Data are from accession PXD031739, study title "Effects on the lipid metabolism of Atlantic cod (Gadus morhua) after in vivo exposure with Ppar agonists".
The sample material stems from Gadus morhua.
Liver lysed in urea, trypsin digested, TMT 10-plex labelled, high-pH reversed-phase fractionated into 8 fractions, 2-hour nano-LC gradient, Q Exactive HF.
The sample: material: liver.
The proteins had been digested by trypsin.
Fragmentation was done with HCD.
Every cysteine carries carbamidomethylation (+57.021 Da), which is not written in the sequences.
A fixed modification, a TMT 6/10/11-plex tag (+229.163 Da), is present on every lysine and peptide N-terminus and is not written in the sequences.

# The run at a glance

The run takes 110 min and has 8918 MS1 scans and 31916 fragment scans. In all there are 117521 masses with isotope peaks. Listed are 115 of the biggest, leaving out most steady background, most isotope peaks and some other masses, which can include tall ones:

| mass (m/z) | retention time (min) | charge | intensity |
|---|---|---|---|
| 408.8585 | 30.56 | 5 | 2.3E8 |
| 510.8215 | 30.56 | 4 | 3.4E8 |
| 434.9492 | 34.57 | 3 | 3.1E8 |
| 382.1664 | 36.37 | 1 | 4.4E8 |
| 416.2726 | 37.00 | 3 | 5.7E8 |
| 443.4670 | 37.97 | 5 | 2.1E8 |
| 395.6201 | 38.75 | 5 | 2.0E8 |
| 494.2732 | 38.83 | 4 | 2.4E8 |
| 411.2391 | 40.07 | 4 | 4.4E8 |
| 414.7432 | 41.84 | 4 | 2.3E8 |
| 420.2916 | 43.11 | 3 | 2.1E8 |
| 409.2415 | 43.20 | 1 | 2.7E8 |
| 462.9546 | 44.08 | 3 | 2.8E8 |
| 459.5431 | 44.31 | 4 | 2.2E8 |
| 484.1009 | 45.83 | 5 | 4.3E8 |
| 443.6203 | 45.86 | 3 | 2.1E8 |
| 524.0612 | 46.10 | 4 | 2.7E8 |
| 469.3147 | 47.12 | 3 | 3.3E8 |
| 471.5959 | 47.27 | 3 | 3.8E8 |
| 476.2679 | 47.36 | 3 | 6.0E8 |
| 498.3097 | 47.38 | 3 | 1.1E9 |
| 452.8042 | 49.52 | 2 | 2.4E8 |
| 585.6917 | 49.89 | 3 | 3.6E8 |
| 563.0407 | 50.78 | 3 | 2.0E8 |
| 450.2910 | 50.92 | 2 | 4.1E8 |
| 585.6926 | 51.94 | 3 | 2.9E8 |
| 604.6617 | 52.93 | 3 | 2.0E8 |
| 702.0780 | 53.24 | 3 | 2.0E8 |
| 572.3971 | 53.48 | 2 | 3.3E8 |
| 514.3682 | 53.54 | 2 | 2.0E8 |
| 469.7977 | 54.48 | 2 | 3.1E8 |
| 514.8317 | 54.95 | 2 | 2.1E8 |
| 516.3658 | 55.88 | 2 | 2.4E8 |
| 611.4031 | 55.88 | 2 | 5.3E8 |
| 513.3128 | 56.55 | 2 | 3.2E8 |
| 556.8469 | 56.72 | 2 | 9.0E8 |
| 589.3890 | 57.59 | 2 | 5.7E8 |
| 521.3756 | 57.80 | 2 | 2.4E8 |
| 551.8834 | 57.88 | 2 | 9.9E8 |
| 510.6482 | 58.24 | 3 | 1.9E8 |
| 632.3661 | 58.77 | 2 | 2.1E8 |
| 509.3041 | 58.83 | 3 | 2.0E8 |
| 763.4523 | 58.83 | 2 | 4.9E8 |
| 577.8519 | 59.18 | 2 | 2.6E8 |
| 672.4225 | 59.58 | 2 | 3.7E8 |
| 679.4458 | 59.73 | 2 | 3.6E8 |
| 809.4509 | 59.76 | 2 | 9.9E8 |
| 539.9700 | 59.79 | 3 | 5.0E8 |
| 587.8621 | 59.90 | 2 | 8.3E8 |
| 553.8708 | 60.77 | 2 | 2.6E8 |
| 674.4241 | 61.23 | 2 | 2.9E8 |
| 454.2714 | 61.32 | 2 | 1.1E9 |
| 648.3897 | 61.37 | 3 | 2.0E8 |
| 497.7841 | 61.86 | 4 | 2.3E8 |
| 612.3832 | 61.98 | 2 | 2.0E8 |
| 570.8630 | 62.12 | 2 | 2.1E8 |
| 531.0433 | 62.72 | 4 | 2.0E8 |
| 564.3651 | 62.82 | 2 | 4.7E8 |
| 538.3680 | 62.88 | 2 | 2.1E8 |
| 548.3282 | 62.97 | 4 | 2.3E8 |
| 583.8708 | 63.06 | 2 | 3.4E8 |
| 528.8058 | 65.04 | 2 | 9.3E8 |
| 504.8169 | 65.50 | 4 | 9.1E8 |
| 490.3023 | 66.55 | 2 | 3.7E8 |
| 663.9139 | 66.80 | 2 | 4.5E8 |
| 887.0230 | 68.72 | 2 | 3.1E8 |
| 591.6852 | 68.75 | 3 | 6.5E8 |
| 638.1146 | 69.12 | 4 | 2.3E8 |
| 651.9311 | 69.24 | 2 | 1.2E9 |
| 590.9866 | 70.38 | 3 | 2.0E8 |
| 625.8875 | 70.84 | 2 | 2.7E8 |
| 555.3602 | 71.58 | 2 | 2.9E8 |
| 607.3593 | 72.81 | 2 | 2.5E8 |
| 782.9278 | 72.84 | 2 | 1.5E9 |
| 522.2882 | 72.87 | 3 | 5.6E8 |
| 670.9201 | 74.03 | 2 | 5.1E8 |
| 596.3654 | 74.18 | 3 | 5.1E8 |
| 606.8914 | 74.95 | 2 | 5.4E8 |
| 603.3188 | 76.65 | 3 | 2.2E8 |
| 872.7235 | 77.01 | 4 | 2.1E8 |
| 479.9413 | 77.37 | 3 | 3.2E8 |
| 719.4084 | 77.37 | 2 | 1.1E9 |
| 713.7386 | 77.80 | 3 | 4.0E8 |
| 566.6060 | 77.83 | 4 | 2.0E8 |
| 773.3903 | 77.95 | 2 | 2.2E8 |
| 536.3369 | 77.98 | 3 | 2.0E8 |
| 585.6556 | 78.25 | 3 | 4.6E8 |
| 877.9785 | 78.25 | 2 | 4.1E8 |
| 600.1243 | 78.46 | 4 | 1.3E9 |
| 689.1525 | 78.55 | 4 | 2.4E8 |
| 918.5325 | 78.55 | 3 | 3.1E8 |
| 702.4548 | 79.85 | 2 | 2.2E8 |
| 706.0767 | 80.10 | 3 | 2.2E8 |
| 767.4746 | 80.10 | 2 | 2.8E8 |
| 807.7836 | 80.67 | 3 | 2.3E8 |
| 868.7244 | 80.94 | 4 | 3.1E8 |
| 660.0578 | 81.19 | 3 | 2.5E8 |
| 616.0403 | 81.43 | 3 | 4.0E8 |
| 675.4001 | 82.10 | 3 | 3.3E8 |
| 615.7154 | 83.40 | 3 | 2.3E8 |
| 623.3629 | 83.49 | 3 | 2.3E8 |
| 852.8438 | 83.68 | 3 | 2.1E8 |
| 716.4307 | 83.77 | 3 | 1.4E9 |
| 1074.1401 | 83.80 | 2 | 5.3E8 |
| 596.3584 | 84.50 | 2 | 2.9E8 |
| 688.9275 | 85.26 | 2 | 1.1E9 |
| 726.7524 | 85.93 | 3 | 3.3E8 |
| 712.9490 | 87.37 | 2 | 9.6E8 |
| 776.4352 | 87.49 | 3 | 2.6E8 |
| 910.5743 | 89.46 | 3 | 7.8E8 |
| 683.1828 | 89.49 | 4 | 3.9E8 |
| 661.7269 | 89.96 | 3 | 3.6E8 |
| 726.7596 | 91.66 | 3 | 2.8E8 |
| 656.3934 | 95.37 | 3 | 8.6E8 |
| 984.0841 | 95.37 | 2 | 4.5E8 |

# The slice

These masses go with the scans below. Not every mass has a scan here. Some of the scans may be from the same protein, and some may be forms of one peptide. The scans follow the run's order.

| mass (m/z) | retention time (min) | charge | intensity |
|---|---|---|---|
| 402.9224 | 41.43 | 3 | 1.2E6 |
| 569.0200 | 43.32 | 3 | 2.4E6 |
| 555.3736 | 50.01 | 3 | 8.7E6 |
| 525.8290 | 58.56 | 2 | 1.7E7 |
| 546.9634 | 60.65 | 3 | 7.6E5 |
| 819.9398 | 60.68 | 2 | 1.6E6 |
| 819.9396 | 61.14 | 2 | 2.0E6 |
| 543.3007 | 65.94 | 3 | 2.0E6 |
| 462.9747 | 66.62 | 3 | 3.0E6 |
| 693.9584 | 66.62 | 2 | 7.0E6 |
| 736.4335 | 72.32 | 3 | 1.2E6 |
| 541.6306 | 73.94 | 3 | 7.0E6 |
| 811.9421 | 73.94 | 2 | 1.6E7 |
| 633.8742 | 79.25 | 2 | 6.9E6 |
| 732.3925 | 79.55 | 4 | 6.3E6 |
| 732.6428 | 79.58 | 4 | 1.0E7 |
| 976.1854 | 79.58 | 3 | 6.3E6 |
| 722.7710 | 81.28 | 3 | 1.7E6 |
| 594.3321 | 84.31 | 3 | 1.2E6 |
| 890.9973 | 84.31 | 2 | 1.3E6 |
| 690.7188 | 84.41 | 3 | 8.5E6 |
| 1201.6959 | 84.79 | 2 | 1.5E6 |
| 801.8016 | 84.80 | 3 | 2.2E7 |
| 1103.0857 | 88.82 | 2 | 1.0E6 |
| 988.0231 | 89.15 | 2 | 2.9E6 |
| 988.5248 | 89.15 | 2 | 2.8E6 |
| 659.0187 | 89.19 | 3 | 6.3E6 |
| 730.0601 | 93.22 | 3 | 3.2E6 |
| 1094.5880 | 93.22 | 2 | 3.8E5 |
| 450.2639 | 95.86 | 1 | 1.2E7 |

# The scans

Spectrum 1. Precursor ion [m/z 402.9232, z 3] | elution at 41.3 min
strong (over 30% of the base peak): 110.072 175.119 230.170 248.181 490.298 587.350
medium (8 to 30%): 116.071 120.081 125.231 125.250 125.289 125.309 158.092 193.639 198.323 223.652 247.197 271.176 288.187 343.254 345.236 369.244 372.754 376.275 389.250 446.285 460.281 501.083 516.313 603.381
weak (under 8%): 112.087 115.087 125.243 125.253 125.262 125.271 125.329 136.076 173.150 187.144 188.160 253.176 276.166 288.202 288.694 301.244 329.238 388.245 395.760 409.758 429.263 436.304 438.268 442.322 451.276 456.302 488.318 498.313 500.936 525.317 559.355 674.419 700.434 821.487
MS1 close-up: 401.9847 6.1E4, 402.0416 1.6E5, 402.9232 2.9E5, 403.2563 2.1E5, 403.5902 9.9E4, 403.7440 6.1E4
Candidate: RFALTTLR
Estimated confidence: 99%
Other possibilities: -
Protein: Cytochrome P450 2K1-like (LOC115556605, A0A8C5ABK8)
Ion assignments:
ion	m/z
immonium R-NH3	112.087
immonium F	120.081
y1-NH3+	158.092
y1+	175.119
b1++	193.639
whole tag	230.170
y2-NH3+	271.176
y2+	288.202
y3+	389.250
b5++	409.758
b6-H2O++	451.276
b6++	460.281
y4+	490.298
b2-NH3+	516.313
b3-NH3+	587.350
y5+	603.381
y6+	674.419
b4-NH3+	700.434
y7+	821.487

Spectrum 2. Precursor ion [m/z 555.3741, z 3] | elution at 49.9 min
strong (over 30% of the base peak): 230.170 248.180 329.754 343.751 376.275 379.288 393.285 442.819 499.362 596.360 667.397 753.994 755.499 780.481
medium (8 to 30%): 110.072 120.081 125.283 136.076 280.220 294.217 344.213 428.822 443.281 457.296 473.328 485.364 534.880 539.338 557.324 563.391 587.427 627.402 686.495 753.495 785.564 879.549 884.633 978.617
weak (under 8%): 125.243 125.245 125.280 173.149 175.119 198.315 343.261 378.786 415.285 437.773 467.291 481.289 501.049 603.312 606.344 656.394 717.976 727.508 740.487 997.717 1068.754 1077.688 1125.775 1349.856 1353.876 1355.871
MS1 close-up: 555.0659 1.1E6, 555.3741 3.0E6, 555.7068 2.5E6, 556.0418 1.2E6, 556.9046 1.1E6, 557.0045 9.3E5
Candidate: KVVVLAGYK
Estimated confidence: 99%
Other possibilities: -
Protein: Cytochrome P450 2K1-like (LOC115556605, A0A8C5ABK8)
Ion assignments:
ion	m/z
immonium Y	136.076
whole tag	230.170
b1++	294.217
b2++	343.751
y1+	376.275
b3++	393.285
b4++	442.819
b5++	499.362
b6++	534.880
y2+	539.338
b7++	563.391
b1+	587.427
y3+	596.360
y4+	667.397
b2+	686.495
y5+	780.481
b3+	785.564
y6+	879.549
b4+	884.633
y7+	978.617
b5+	997.717
b6+	1068.754
y8+	1077.688
b7+	1125.775

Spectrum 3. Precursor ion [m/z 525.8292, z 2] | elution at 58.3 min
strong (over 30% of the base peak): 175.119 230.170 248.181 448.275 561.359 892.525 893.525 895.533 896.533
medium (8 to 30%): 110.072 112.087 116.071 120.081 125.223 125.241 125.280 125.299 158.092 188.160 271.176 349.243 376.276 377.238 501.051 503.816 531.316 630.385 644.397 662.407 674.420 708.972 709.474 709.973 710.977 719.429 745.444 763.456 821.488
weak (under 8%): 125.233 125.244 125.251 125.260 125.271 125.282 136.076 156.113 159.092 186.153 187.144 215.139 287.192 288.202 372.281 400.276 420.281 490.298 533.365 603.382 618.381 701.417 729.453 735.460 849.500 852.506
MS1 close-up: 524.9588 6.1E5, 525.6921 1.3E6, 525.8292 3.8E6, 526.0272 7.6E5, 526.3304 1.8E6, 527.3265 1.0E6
Against scan 1, the neutral mass is about 156.10 Da lighter. The peaks in common include that scan's y1+, y2+, y4+, y5+ and y6+.
Candidate: FALTTLR
Estimated confidence: 99%
Other possibilities: -
Protein: Cytochrome P450 2K1-like (LOC115556605, A0A8C5ABK8)
Ion assignments:
ion	m/z
immonium R-NH3	112.087
immonium F	120.081
y1-NH3+	158.092
y1+	175.119
whole tag	230.170
y2-NH3+	271.176
y2+	288.202
a1+	349.243
b1+	377.238
a2+	420.281
b2+	448.275
y4+	490.298
a3+	533.365
b3+	561.359
y5+	603.382
b4-H2O+	644.397
b4+	662.407
y6+	674.420
a5+	735.460
b5-H2O+	745.444
b5+	763.456

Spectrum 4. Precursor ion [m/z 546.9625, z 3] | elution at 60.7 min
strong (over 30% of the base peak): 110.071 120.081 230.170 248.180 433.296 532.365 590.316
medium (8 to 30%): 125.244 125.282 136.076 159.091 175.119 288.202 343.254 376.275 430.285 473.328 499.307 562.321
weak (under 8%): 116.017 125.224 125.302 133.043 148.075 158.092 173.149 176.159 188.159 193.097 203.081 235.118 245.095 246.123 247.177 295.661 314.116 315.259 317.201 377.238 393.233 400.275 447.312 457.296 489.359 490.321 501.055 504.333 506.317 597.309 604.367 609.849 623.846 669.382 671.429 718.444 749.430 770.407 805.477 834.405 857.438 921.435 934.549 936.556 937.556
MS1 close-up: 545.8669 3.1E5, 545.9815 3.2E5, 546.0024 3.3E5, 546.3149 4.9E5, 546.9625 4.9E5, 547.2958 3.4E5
Candidate: SLCPM(+15.99)SWVGK
Estimated confidence: 99%
Other possibilities: -
Protein: Cytochrome c oxidase subunit (LOC115553495, A0A8C5F4J1)
Ion assignments:
ion	m/z
immonium C(cam)	133.043
immonium W	159.091
whole tag	230.170
b1+	317.201
y1+	376.275
b2+	430.285
y2+	433.296
y3+	532.365
a3+	562.321
b3+	590.316
y4+	718.444
b5-CH4SO+	770.407
y5+	805.477
b5+	834.405
b6-CH4SO+	857.438
b6+	921.435

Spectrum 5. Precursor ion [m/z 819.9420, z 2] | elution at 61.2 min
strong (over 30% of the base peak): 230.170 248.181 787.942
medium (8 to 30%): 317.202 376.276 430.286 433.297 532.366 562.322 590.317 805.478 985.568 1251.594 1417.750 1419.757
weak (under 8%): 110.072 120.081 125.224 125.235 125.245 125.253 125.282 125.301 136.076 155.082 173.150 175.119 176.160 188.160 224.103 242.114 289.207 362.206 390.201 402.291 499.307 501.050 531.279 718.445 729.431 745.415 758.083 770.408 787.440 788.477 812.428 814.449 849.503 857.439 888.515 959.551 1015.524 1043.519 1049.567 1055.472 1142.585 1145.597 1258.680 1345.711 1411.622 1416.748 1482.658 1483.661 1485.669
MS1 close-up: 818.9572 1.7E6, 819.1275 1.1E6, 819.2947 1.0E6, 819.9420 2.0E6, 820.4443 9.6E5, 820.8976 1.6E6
The same neutral mass as scan 4, in a different charge state and at about the same time. The peaks in common include that scan's b1+, b2+, b3+, y1+, y2+, y3+, y4+ and y5+.
Candidate: SLCPM(+15.99)SWVGK
Estimated confidence: 99%
Other possibilities: -
Protein: Cytochrome c oxidase subunit (LOC115553495, A0A8C5F4J1)
Ion assignments:
ion	m/z
whole tag	230.170
a1+	289.207
b1+	317.202
y1+	376.276
a2+	402.291
b2+	430.286
y2+	433.297
y3+	532.366
a3+	562.322
b3+	590.317
y4+	718.445
b5-CH4SO+	770.408
p-CH4SO++	787.942
y5+	805.478
b6-CH4SO+	857.439
y6-CH4SO+	888.515
y7-CH4SO+	985.568
b7-CH4SO+	1043.519
y7+	1049.567
b8-CH4SO+	1142.585
y8-CH4SO+	1145.597
y9-CH4SO+	1258.680

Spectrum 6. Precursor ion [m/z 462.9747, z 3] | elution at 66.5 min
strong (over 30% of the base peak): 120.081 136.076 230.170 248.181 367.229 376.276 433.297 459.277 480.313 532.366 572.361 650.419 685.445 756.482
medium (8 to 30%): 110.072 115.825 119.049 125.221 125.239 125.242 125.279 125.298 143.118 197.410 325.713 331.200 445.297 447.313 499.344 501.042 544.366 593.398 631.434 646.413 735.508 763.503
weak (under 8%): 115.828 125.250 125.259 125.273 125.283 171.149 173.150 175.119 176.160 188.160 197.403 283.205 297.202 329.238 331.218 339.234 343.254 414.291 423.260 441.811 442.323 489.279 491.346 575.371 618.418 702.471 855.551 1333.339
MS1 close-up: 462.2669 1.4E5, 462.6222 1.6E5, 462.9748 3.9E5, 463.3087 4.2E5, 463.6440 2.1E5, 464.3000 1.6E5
Candidate: TQLLAVVGK
Estimated confidence: 99%
Other possibilities: -
Protein: Proteasome inhibitor PI31 subunit (psmf1, A0A8C4ZDU4)
Ion assignments:
ion	m/z
whole tag	230.170
b1+	331.218
y1+	376.276
y2+	433.297
b2+	459.277
y3+	532.366
a3+	544.366
b3+	572.361
y4+	631.434
b4+	685.445
y5+	702.471
b5+	756.482
b6+	855.551

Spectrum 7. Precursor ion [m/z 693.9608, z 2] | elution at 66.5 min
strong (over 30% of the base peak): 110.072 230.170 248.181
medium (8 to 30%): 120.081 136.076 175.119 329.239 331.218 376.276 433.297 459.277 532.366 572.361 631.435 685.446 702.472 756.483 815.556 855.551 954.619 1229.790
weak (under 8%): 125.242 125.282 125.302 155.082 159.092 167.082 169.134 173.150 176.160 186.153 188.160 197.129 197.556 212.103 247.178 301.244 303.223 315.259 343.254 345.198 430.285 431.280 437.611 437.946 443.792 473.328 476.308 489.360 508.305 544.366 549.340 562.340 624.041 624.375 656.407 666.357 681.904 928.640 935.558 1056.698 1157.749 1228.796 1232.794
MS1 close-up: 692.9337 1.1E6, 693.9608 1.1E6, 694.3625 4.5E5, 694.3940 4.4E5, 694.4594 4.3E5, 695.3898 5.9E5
Same neutral mass as scan 6, at another charge and at about the same time. Recurring here: that scan's b4+, b5+, b6+, y1+, y2+, y3+, y4+ and y5+.
Candidate: TQLLAVVGK
Estimated confidence: 99%
Other possibilities: -
Protein: Proteasome inhibitor PI31 subunit (psmf1, A0A8C4ZDU4)
Ion assignments:
ion	m/z
whole tag	230.170
a1+	303.223
b1+	331.218
y1+	376.276
a2+	431.280
y2+	433.297
b2+	459.277
y3+	532.366
a3+	544.366
b3+	572.361
y4+	631.435
b4+	685.446
y5+	702.472
b5+	756.483
y6+	815.556
b6+	855.551
y7+	928.640
b7+	954.619
y8+	1056.698

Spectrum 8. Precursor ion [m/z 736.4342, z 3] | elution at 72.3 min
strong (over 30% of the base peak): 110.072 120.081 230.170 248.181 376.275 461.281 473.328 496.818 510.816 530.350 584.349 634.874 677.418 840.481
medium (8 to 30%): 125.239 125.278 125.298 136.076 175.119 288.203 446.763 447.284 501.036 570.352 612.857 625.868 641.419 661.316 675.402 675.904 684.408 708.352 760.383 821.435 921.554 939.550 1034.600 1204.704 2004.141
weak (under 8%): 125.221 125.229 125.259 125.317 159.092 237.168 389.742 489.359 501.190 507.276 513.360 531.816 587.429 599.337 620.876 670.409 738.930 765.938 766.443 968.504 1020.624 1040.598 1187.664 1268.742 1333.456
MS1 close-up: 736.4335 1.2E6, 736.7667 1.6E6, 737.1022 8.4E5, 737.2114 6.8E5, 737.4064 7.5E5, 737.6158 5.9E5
Candidate: KYGNVFTVYFGPK
Estimated confidence: 99%
Other possibilities: -
Protein: Cytochrome P450 2K1-like (LOC115556605, A0A8C5ABK8)
Ion assignments:
ion	m/z
immonium F	120.081
immonium Y	136.076
whole tag	230.170
y2++	237.168
y1+	376.275
b4++	461.281
y2+	473.328
b5++	510.816
y3+	530.350
b6++	584.349
b1+	587.429
b7-H2O++	625.868
b7++	634.874
b8-H2O++	675.402
b8-H2O++ isotope	675.904
y4+	677.418
b8++	684.408
b9++	765.938
b9++ isotope	766.443
y5+	840.481
b4+	921.554
y6+	939.550
b5+	1020.624
y7+	1040.598
y8+	1187.664
b7+	1268.742

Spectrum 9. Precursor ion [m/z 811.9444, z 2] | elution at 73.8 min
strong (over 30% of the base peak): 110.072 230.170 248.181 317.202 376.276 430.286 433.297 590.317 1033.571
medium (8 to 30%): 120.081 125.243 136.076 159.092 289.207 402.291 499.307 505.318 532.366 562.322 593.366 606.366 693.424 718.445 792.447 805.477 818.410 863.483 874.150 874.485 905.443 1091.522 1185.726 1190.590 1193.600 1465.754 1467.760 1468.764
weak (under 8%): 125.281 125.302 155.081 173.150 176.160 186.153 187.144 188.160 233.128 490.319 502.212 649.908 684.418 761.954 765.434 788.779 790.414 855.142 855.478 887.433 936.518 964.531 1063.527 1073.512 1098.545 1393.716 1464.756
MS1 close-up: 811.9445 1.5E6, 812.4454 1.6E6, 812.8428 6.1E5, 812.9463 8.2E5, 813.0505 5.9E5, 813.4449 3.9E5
Compared with scan 4, this peptide measures about 15.99 Da lighter. Shared peaks include scan 4's b1+, b2+, b3+, y1+, y2+, y3+, y4+ and y5+. Shifted by that mass: that scan's b5+ to 818.410, b6+ to 905.443.
Candidate: SLCPMSWVGK
Estimated confidence: 99%
Other possibilities: -
Protein: Cytochrome c oxidase subunit (LOC115553495, A0A8C5F4J1)
Ion assignments:
ion	m/z
immonium W	159.092
whole tag	230.170
a1+	289.207
b1+	317.202
y1+	376.276
a2+	402.291
b2+	430.286
y2+	433.297
internal-LCPM	502.212
y3+	532.366
a3+	562.322
b3+	590.317
y4+	718.445
a5+	790.414
y5+	805.477
b5+	818.410
b6-H2O+	887.433
b6+	905.443
y6+	936.518
y7+	1033.571
a7+	1063.527
b7-H2O+	1073.512
b7+	1091.522
b8+	1190.590
y8+	1193.600

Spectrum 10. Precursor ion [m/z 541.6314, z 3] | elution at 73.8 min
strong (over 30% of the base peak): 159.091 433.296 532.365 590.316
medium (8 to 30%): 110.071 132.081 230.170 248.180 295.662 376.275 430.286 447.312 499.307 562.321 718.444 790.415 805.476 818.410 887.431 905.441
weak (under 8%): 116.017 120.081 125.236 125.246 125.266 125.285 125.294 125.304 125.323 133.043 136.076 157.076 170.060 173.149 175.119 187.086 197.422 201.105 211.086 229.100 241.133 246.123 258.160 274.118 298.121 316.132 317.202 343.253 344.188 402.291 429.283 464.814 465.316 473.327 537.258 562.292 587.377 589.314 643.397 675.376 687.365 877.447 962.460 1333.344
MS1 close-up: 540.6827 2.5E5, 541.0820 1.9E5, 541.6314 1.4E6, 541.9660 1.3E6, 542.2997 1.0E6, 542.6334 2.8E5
The same neutral mass as scan 9, at another charge and at about the same time. The peaks in common include scan 9's b3+, b5+, b6+, y1+, y2+, y3+, y4+ and y5+.
Candidate: SLCPMSWVGK
Estimated confidence: 99%
Other possibilities: -
Protein: Cytochrome c oxidase subunit (LOC115553495, A0A8C5F4J1)
Ion assignments:
ion	m/z
immonium C(cam)	133.043
immonium W	159.091
internal-PM-CO	201.105
internal-PM	229.100
whole tag	230.170
internal-SW-CO	246.123
internal-SW	274.118
internal-PMS-H2O	298.121
internal-PMS	316.132
b1+	317.202
y1+	376.275
a2+	402.291
b2+	430.286
y2+	433.296
y3+	532.365
a3+	562.321
b3+	590.316
b4+	687.365
y4+	718.444
a5+	790.415
y5+	805.476
b5+	818.410
a6+	877.447
b6-H2O+	887.431
b6+	905.441

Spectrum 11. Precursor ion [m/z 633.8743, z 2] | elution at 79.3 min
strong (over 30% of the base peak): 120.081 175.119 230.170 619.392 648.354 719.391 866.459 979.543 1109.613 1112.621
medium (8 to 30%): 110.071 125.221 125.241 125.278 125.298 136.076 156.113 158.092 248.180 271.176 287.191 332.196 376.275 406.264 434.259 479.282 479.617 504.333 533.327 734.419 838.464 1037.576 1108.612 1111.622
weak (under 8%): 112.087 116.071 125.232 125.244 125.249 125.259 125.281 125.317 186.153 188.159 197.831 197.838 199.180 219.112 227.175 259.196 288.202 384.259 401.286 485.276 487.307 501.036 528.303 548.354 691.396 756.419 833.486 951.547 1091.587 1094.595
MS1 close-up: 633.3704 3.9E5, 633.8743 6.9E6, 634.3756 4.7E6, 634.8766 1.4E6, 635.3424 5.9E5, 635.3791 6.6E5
Candidate: GFVDAFLIR
Estimated confidence: 99%
Other possibilities: -
Protein: Cytochrome P450 2K1-like (LOC115556605, A0A8C5ABK8)
Ion assignments:
ion	m/z
immonium R-NH3	112.087
immonium F	120.081
y1-NH3+	158.092
y1+	175.119
internal-LI-CO	199.180
internal-AF	219.112
internal-LI	227.175
whole tag	230.170
a1+	259.196
y2-NH3+	271.176
b1+	287.191
y2+	288.202
internal-AFL	332.196
y3-NH3+	384.259
y3+	401.286
a2+	406.264
b2+	434.259
b3+	533.327
y4+	548.354
y5+	619.392
b4+	648.354
a5+	691.396
b5+	719.391
y6+	734.419
y7+	833.486
a6+	838.464
b6+	866.459
a7+	951.547
b7+	979.543

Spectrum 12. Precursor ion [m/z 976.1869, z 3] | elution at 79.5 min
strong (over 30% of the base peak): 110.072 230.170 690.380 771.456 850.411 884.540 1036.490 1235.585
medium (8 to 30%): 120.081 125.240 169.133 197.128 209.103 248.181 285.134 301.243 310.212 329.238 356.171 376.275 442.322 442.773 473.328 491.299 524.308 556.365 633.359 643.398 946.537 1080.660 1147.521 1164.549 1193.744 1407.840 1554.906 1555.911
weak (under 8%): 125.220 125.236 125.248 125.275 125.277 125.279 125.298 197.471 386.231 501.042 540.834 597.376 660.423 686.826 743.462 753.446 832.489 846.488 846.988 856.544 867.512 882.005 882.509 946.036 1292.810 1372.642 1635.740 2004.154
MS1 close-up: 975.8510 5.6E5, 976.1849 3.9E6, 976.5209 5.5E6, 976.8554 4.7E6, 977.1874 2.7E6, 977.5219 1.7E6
Candidate: VINSQLPVLVDFHAQWCGPCK
Estimated confidence: 99%
Other possibilities: -
Protein: Thioredoxin 2 (txn2, A0A8C5BWR3)
Ion assignments:
ion	m/z
immonium H	110.072
immonium F	120.081
internal-PV-CO	169.133
internal-PV	197.128
internal-HA	209.103
whole tag	230.170
internal-FH	285.134
a1+	301.243
internal-LPV	310.212
b1+	329.238
internal-FHA	356.171
y1+	376.275
b2+	442.322
internal-PVLVD	524.308
b3+	556.365
y3+	633.359
b4+	643.398
y9++	686.826
y4+	690.380
a5+	743.462
b5-H2O+	753.446
b5+	771.456
b13++	846.488
b13++ isotope	846.988
y5+	850.411
a6+	856.544
b6-NH3+	867.512
b14++	882.005
b14++ isotope	882.509
b6+	884.540
b15++	946.036
b15++ isotope	946.537
y6+	1036.490
b8+	1080.660
y7-NH3+	1147.521
y7+	1164.549
b9+	1193.744
y8+	1235.585
b10+	1292.810
y9+	1372.642
b11+	1407.840
b12+	1554.906
b12+ isotope	1555.911

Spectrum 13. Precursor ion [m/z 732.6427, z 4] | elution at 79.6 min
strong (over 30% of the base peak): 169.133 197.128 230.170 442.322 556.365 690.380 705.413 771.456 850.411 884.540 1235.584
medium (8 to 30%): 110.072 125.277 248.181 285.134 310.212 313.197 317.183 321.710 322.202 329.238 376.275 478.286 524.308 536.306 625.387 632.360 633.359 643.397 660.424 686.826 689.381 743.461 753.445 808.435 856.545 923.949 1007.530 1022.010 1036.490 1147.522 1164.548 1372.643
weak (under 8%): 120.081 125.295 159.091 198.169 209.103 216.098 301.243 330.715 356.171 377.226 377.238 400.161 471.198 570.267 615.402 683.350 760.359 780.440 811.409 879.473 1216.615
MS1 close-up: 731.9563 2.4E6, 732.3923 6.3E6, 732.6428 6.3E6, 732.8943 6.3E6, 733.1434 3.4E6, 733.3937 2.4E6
Candidate: VINSQLPVLVDFHAQWCGPCK with an M+1 precursor
Estimated confidence: 99%
Other possibilities: -
Protein: Thioredoxin 2 (txn2, A0A8C5BWR3)
Ion assignments:
ion	m/z
immonium H	110.072
immonium F	120.081
immonium W	159.091
internal-PV-CO	169.133
internal-PV	197.128
internal-HA	209.103
internal-SQ	216.098
whole tag	230.170
internal-FH	285.134
a1+	301.243
internal-LPV	310.212
y3++	317.183
b1+	329.238
internal-FHA	356.171
y1+	376.275
internal-DFH	400.161
b2+	442.322
internal-DFHA	471.198
internal-PVLVD	524.308
y2+	536.306
b3+	556.365
a4+	615.402
b4-H2O+	625.387
y3+	633.359
b4+	643.397
y9++	686.826
y4+	690.380
a5+	743.461
b5-H2O+	753.445
y10++	760.359
b5+	771.456
y5+	850.411
a6+	856.545
b6+	884.540
y13++	923.949
y15++	1022.010
y6+	1036.490
y7-NH3+	1147.522
y7+	1164.548
y8+	1235.584
y9+	1372.643

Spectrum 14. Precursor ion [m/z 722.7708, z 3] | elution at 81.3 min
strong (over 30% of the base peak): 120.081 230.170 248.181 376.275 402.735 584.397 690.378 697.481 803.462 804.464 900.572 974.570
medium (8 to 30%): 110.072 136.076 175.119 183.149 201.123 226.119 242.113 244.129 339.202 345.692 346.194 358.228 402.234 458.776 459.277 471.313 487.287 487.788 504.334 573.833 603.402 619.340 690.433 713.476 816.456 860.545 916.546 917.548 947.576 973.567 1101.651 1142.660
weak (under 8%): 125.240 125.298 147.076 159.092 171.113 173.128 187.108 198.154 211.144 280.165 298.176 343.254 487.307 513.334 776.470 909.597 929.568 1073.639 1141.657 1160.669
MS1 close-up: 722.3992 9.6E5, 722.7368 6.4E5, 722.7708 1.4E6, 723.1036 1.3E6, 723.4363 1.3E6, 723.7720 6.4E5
Candidate: QILLYSATFPISVQK
Estimated confidence: 50%
Other possibilities: QILLYSATFPLSVQK (confidence 50%)
Protein: RNA helicase (A0A8C5A8U3)
Ion assignments under the best match:
ion	m/z
immonium F	120.081
immonium Y	136.076
whole tag	230.170
internal-PIS-H2O	280.165
internal-PIS	298.176
b1+	358.228
y1+	376.275
b2+	471.313
y2-NH3+	487.307
y2+	504.334
b3+	584.397
y3+	603.402
y4+	690.433
b4+	697.481
b5+	860.545
y6+	900.572
b6-H2O+	929.568
b6+	947.576
b8-H2O+	1101.651

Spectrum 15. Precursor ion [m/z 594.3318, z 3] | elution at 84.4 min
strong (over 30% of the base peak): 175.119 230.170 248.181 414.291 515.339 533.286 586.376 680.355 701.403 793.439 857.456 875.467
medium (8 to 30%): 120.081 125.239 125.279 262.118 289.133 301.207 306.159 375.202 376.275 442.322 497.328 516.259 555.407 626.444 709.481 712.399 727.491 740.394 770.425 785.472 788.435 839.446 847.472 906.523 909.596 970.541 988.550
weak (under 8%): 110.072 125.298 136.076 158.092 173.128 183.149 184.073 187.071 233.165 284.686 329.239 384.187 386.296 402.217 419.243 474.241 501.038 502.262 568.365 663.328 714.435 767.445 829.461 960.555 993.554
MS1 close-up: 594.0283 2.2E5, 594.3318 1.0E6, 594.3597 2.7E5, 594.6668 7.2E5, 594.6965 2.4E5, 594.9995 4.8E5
Candidate: AITADSSLIFNLMR
Estimated confidence: 99%
Other possibilities: -
Protein: Proteasome inhibitor PI31 subunit (psmf1, A0A8C4ZDU4)
Ion assignments:
ion	m/z
immonium F	120.081
y1-NH3+	158.092
y1+	175.119
internal-AD	187.071
whole tag	230.170
internal-FN	262.118
y2-NH3+	289.133
b1+	301.207
y2+	306.159
internal-IFN	375.202
a2+	386.296
y3-NH3+	402.217
b2+	414.291
y3+	419.243
b3-H2O+	497.328
b3+	515.339
y4-NH3+	516.259
y4+	533.286
b4-H2O+	568.365
b4+	586.376
y5-NH3+	663.328
y5+	680.355
b5+	701.403
b6-H2O+	770.425
b6+	788.435
y6+	793.439
a7+	847.472
b7-H2O+	857.456
b7+	875.467
y7+	906.523
a8+	960.555
b8-H2O+	970.541
b8+	988.550
y8+	993.554

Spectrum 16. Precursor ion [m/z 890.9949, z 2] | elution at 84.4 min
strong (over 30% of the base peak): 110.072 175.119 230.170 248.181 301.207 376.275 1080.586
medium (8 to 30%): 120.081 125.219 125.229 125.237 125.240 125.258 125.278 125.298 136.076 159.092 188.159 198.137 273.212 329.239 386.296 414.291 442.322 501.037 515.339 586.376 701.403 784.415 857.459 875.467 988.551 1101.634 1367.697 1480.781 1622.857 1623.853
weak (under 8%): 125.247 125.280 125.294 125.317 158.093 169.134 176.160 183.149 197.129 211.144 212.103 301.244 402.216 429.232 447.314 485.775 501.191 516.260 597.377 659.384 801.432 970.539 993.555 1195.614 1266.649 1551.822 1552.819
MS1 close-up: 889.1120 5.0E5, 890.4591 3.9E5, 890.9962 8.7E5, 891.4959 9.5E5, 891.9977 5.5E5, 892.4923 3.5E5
Same neutral mass as scan 15, in a different charge state and at about the same time. The peaks in common include scan 15's b2+, b3+, b4+, b5+, b7+, b8+, y1+ and y8+.
Candidate: AITADSSLIFNLMR
Estimated confidence: 99%
Other possibilities: -
Protein: Proteasome inhibitor PI31 subunit (psmf1, A0A8C4ZDU4)
Ion assignments:
ion	m/z
immonium F	120.081
y1-NH3+	158.093
y1+	175.119
whole tag	230.170
a1+	273.212
b1+	301.207
a2+	386.296
y3-NH3+	402.216
b2+	414.291
b3+	515.339
y4-NH3+	516.260
b4+	586.376
b5+	701.403
b7-H2O+	857.459
b7+	875.467
b8-H2O+	970.539
b8+	988.551
y8+	993.555
y9+	1080.586
b9+	1101.634
y10+	1195.614
y11+	1266.649
y12+	1367.697
y13+	1480.781

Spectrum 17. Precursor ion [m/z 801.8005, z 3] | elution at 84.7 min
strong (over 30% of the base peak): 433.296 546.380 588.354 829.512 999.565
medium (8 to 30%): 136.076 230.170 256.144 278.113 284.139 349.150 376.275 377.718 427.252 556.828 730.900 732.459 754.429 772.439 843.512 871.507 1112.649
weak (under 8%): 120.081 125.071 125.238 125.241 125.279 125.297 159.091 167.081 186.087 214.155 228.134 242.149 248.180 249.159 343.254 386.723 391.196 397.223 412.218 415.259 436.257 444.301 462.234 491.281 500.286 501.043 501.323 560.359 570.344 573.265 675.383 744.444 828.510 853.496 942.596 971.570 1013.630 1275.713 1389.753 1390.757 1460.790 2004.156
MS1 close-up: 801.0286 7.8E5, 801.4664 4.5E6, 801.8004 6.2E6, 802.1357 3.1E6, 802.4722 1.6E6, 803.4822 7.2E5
Candidate: LTGSPSVQIYNALPWLGK with an M+1 precursor
Estimated confidence: 99%
Other possibilities: -
Protein: Cytochrome P450 2K1-like (LOC115556605, A0A8C5ABK8)
Ion assignments:
ion	m/z
immonium Y	136.076
immonium W	159.091
internal-NA	186.087
internal-QI-CO	214.155
internal-VQ	228.134
whole tag	230.170
internal-QI	242.149
internal-PW-CO	256.144
internal-YN	278.113
internal-PW	284.139
b1+	343.254
internal-YNA	349.150
y1+	376.275
internal-IYN	391.196
internal-LPW	397.223
internal-PSVQ	412.218
y5++	415.259
y2+	433.296
b2+	444.301
internal-IYNA	462.234
b3+	501.323
y3+	546.380
a4+	560.359
b4-H2O+	570.344
b4+	588.354
y4+	732.459
a6+	744.444
b6-H2O+	754.429
b6+	772.439
y5+	829.512
a7+	843.512
b7-H2O+	853.496
b7+	871.507
y6+	942.596
a8+	971.570
b8+	999.565
y7+	1013.630
b9+	1112.649
b10+	1275.713
b11+	1389.753
b11+ isotope	1390.757
b12+	1460.790

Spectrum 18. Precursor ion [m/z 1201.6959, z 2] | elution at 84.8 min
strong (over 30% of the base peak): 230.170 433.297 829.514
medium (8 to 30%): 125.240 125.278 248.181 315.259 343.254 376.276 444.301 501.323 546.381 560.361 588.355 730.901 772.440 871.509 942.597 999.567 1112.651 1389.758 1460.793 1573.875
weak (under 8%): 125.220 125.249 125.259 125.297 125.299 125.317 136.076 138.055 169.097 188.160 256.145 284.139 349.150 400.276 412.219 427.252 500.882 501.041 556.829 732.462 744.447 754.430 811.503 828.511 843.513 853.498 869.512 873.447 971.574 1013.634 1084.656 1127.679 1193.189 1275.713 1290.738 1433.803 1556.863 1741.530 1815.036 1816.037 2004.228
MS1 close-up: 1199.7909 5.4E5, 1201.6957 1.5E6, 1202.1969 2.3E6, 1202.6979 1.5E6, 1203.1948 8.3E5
Candidate: LTGSPSVQIYNALPWLGK
Estimated confidence: 99%
Other possibilities: -
Protein: Cytochrome P450 2K1-like (LOC115556605, A0A8C5ABK8)
Ion assignments:
ion	m/z
immonium Y	136.076
whole tag	230.170
internal-PW-CO	256.145
internal-PW	284.139
a1+	315.259
b1+	343.254
internal-YNA	349.150
y1+	376.276
internal-PSVQ	412.219
y2+	433.297
b2+	444.301
b3+	501.323
y3+	546.381
a4+	560.361
b4+	588.355
y4+	732.462
a6+	744.447
b6-H2O+	754.430
b6+	772.440
y5+	829.514
a7+	843.513
b7-H2O+	853.498
b7+	871.509
y6+	942.597
a8+	971.574
b8+	999.567
y7+	1013.634
a9+	1084.656
b9+	1112.651
y8+	1127.679
p-NH3++	1193.189
b10+	1275.713
y9+	1290.738
b11+	1389.758
b12+	1460.793
b13-NH3+	1556.863
b13+	1573.875
y14+	1815.036
y14+ isotope	1816.037

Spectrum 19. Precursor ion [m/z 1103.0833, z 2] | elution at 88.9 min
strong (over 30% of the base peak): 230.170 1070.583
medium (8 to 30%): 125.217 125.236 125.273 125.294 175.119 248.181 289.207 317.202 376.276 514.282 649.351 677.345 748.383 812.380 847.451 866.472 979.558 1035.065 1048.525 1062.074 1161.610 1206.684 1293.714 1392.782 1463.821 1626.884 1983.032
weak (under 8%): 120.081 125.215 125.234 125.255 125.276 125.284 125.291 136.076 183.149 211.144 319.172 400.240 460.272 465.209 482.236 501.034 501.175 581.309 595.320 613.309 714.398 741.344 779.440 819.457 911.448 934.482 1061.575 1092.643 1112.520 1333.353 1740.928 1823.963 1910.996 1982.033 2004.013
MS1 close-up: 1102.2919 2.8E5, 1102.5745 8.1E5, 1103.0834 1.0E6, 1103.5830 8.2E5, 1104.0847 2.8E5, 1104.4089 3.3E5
Candidate: SM(+15.99)NYAVSNIISAIIYGSR with an M+1 precursor
Estimated confidence: 99%
Other possibilities: -
Protein: Cytochrome P450 2K1-like (LOC115556605, A0A8C5ABK8)
Ion assignments:
ion	m/z
immonium Y	136.076
y1+	175.119
whole tag	230.170
a1+	289.207
b1+	317.202
y3+	319.172
b2-CH4SO+	400.240
y4-NH3+	465.209
y4+	482.236
b3-CH4SO+	514.282
y5+	595.320
b4-CH4SO+	677.345
b4+	741.344
b5-CH4SO+	748.383
y7+	779.440
b5+	812.380
b6-CH4SO+	847.451
y8+	866.472
b6+	911.448
b7-CH4SO+	934.482
y9+	979.558
b8-CH4SO+	1048.525
p-CH4SO++	1070.583
y10+	1092.643
b8+	1112.520
b9-CH4SO+	1161.610
y11+	1206.684
y12+	1293.714
y13+	1392.782
y14+	1463.821
y15+	1626.884
y16+	1740.928
y17-CH4SO+	1823.963

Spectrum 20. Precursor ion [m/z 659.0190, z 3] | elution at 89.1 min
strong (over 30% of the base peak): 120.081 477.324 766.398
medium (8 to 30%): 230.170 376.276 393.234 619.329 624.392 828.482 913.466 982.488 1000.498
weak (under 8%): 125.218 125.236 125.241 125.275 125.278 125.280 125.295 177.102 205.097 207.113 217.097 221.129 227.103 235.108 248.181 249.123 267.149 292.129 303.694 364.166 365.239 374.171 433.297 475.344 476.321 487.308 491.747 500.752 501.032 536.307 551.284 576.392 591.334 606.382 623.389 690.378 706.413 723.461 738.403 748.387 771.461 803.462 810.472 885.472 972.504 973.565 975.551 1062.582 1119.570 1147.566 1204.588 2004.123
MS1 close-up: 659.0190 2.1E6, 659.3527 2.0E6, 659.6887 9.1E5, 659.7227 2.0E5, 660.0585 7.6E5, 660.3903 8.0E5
Candidate: YPEFFSFGFFTK
Estimated confidence: 99%
Other possibilities: -
Protein: Saccharopine dehydrogenase-like oxidoreductase (sccpdh, A0A8C5C9L3)
Ion assignments:
ion	m/z
immonium F	120.081
internal-FG-CO	177.102
internal-FG	205.097
internal-FS-CO	207.113
internal-FS-H2O	217.097
internal-FT-CO	221.129
internal-PE	227.103
whole tag	230.170
internal-FS	235.108
internal-FT	249.123
internal-SFG	292.129
y3-H2O++	303.694
a1+	365.239
internal-PEF	374.171
y1+	376.276
b1+	393.234
y2+	477.324
a3+	591.334
y3-H2O+	606.382
b3+	619.329
y3+	624.392
a4+	738.403
b4-H2O+	748.387
b4+	766.398
y4+	771.461
y5-H2O+	810.472
y5+	828.482
a5+	885.472
b5+	913.466
a6+	972.504
y6+	975.551
b6-H2O+	982.488
b6+	1000.498
y7+	1062.582
a7+	1119.570
b7+	1147.566
b8+	1204.588

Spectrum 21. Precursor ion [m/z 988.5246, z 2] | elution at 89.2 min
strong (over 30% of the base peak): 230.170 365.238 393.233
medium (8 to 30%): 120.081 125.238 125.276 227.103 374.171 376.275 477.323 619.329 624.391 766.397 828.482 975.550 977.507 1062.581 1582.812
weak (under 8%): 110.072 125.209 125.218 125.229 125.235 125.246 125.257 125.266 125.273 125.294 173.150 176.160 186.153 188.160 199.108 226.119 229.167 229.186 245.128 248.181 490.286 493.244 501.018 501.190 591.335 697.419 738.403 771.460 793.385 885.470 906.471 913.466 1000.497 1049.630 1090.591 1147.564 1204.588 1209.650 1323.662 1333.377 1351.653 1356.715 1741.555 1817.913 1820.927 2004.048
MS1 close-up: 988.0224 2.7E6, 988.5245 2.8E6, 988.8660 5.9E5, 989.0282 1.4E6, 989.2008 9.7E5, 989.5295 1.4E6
Candidate: YPEFFSFGFFTK with an M+1 precursor
Estimated confidence: 99%
Other possibilities: -
Protein: Saccharopine dehydrogenase-like oxidoreductase (sccpdh, A0A8C5C9L3)
Ion assignments:
ion	m/z
immonium F	120.081
internal-PE-CO	199.108
internal-PE	227.103
whole tag	230.170
a1+	365.238
internal-PEF	374.171
y1+	376.275
b1+	393.233
y2+	477.323
b2+	490.286
a3+	591.335
b3+	619.329
y3+	624.391
a4+	738.403
b4+	766.397
y4+	771.460
y5+	828.482
a5+	885.470
b5+	913.466
y6+	975.550
b6+	1000.497
y7+	1062.581
b7+	1147.564
b8+	1204.588
y8+	1209.650
a9+	1323.662
b9+	1351.653
y9+	1356.715
y11+	1582.812

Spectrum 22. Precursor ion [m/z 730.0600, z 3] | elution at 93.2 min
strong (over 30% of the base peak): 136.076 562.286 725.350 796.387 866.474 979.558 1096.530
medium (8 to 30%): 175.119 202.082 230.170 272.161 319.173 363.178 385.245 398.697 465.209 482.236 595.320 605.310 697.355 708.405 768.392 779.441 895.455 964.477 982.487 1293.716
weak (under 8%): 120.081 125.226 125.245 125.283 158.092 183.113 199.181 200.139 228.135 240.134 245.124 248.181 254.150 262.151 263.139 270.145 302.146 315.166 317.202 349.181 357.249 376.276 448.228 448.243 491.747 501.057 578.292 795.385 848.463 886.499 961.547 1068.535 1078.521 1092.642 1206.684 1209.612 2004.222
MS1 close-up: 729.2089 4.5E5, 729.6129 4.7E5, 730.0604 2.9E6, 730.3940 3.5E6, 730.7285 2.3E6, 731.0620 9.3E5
Candidate: SMNYAVSNIISAIIYGSR
Estimated confidence: 99%
Other possibilities: -
Protein: Cytochrome P450 2K1-like (LOC115556605, A0A8C5ABK8)
Ion assignments:
ion	m/z
immonium Y	136.076
y1-NH3+	158.092
y1+	175.119
internal-NI-CO	200.139
internal-SN	202.082
internal-NI	228.135
whole tag	230.170
y2-NH3+	245.124
internal-ISA-H2O	254.150
y2+	262.151
internal-ISA	272.161
y3-NH3+	302.146
internal-SNI	315.166
b1+	317.202
y3+	319.173
internal-IISA	385.245
b2+	448.243
y4-NH3+	465.209
y4+	482.236
b3+	562.286
y5-NH3+	578.292
y5+	595.320
a4+	697.355
y6+	708.405
b4+	725.350
a5+	768.392
y7+	779.441
b5+	796.387
y8-H2O+	848.463
y8+	866.474
b6+	895.455
y9-H2O+	961.547
b7-H2O+	964.477
y9+	979.558
b7+	982.487
a8+	1068.535
b8-H2O+	1078.521
y10+	1092.642
b8+	1096.530
y11+	1206.684
b9+	1209.612
y12+	1293.716

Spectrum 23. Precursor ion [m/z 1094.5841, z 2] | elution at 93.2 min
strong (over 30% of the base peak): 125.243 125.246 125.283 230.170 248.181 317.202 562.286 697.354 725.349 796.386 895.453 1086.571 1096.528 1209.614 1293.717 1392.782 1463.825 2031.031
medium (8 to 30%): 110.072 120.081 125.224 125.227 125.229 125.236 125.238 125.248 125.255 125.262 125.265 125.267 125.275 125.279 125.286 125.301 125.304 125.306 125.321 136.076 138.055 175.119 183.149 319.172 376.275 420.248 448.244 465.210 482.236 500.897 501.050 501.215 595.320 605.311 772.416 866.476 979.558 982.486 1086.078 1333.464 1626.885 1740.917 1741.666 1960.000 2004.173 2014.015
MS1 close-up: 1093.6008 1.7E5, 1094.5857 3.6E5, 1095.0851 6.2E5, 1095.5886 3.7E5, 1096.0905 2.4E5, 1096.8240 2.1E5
The same neutral mass as scan 22, at another charge and at about the same time. The peaks in common include scan 22's b9+, y1+, y3+, y4+, y5+, y8+, y9+ and y12+.
Candidate: SMNYAVSNIISAIIYGSR
Estimated confidence: 99%
Other possibilities: -
Protein: Cytochrome P450 2K1-like (LOC115556605, A0A8C5ABK8)
Ion assignments:
ion	m/z
immonium Y	136.076
y1+	175.119
whole tag	230.170
b1+	317.202
y3+	319.172
a2+	420.248
b2+	448.244
y4-NH3+	465.210
y4+	482.236
b3+	562.286
y5+	595.320
a4+	697.354
b4+	725.349
b5+	796.386
y8+	866.476
b6+	895.453
y9+	979.558
b7+	982.486
p-NH3++	1086.078
p-NH3++ isotope	1086.571
b8+	1096.528
b9+	1209.614
y12+	1293.717
y13+	1392.782
y14+	1463.825
y15+	1626.885
y16+	1740.917

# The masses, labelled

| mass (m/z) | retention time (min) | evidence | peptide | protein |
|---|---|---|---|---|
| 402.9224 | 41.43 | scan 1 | RFALTTLR | Cytochrome P450 2K1-like (A0A8C5ABK8) |
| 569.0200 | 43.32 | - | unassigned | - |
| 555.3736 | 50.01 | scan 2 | KVVVLAGYK | Cytochrome P450 2K1-like (A0A8C5ABK8) |
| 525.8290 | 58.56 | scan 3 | FALTTLR | Cytochrome P450 2K1-like (A0A8C5ABK8) |
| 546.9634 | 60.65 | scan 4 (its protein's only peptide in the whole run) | SLCPM(+15.99)SWVGK | Cytochrome c oxidase subunit (A0A8C5F4J1) (rests on one peptide) |
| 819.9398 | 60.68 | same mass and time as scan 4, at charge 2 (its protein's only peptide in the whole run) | SLCPM(+15.99)SWVGK | Cytochrome c oxidase subunit (A0A8C5F4J1) (rests on one peptide) |
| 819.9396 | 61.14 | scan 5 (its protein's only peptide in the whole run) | SLCPM(+15.99)SWVGK | Cytochrome c oxidase subunit (A0A8C5F4J1) (rests on one peptide) |
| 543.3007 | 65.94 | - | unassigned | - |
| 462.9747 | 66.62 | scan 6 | TQLLAVVGK | psmf1 |
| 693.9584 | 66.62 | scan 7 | TQLLAVVGK | psmf1 |
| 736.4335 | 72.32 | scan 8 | KYGNVFTVYFGPK | Cytochrome P450 2K1-like (A0A8C5ABK8) |
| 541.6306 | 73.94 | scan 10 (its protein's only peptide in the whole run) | SLCPMSWVGK | Cytochrome c oxidase subunit (A0A8C5F4J1) (rests on one peptide) |
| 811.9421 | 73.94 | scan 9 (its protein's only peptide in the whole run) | SLCPMSWVGK | Cytochrome c oxidase subunit (A0A8C5F4J1) (rests on one peptide) |
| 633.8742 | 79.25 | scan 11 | GFVDAFLIR | Cytochrome P450 2K1-like (A0A8C5ABK8) |
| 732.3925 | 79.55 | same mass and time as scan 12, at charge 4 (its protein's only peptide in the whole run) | VINSQLPVLVDFHAQWCGPCK | txn2 (rests on one peptide) |
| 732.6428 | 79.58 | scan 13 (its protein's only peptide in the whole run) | VINSQLPVLVDFHAQWCGPCK with an M+1 precursor | txn2 (rests on one peptide) |
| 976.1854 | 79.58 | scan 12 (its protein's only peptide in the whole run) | VINSQLPVLVDFHAQWCGPCK | txn2 (rests on one peptide) |
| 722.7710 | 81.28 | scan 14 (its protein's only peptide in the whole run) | QILLYSATFPISVQK (I or L uncertain) | RNA helicase (A0A8C5A8U3) (rests on one peptide) |
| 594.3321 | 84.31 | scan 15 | AITADSSLIFNLMR | psmf1 |
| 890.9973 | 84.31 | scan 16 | AITADSSLIFNLMR | psmf1 |
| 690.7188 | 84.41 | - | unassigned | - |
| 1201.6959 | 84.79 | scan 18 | LTGSPSVQIYNALPWLGK | Cytochrome P450 2K1-like (A0A8C5ABK8) |
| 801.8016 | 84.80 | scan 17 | LTGSPSVQIYNALPWLGK with an M+1 precursor | Cytochrome P450 2K1-like (A0A8C5ABK8) |
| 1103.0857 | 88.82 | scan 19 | SM(+15.99)NYAVSNIISAIIYGSR with an M+1 precursor | Cytochrome P450 2K1-like (A0A8C5ABK8) |
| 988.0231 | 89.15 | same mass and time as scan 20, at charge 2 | YPEFFSFGFFTK | sccpdh |
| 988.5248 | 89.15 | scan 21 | YPEFFSFGFFTK with an M+1 precursor | sccpdh |
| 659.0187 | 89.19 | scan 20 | YPEFFSFGFFTK | sccpdh |
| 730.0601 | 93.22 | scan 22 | SMNYAVSNIISAIIYGSR | Cytochrome P450 2K1-like (A0A8C5ABK8) |
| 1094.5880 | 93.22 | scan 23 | SMNYAVSNIISAIIYGSR | Cytochrome P450 2K1-like (A0A8C5ABK8) |
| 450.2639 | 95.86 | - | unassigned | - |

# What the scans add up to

- Scans 1, 2, 3, 8, 11, 17, 18, 19, 22 and 23: 7 peptides of Cytochrome P450 2K1-like (LOC115556605, A0A8C5ABK8). These scans cover residues 76-97, 141-148, 183-200, 221-238 and 274-282 of its 505 residues.
- Scans 6, 7, 15 and 16: 2 peptides of Proteasome inhibitor PI31 subunit (psmf1, A0A8C4ZDU4). These scans cover residues 82-95 and 136-144 of its 269 residues.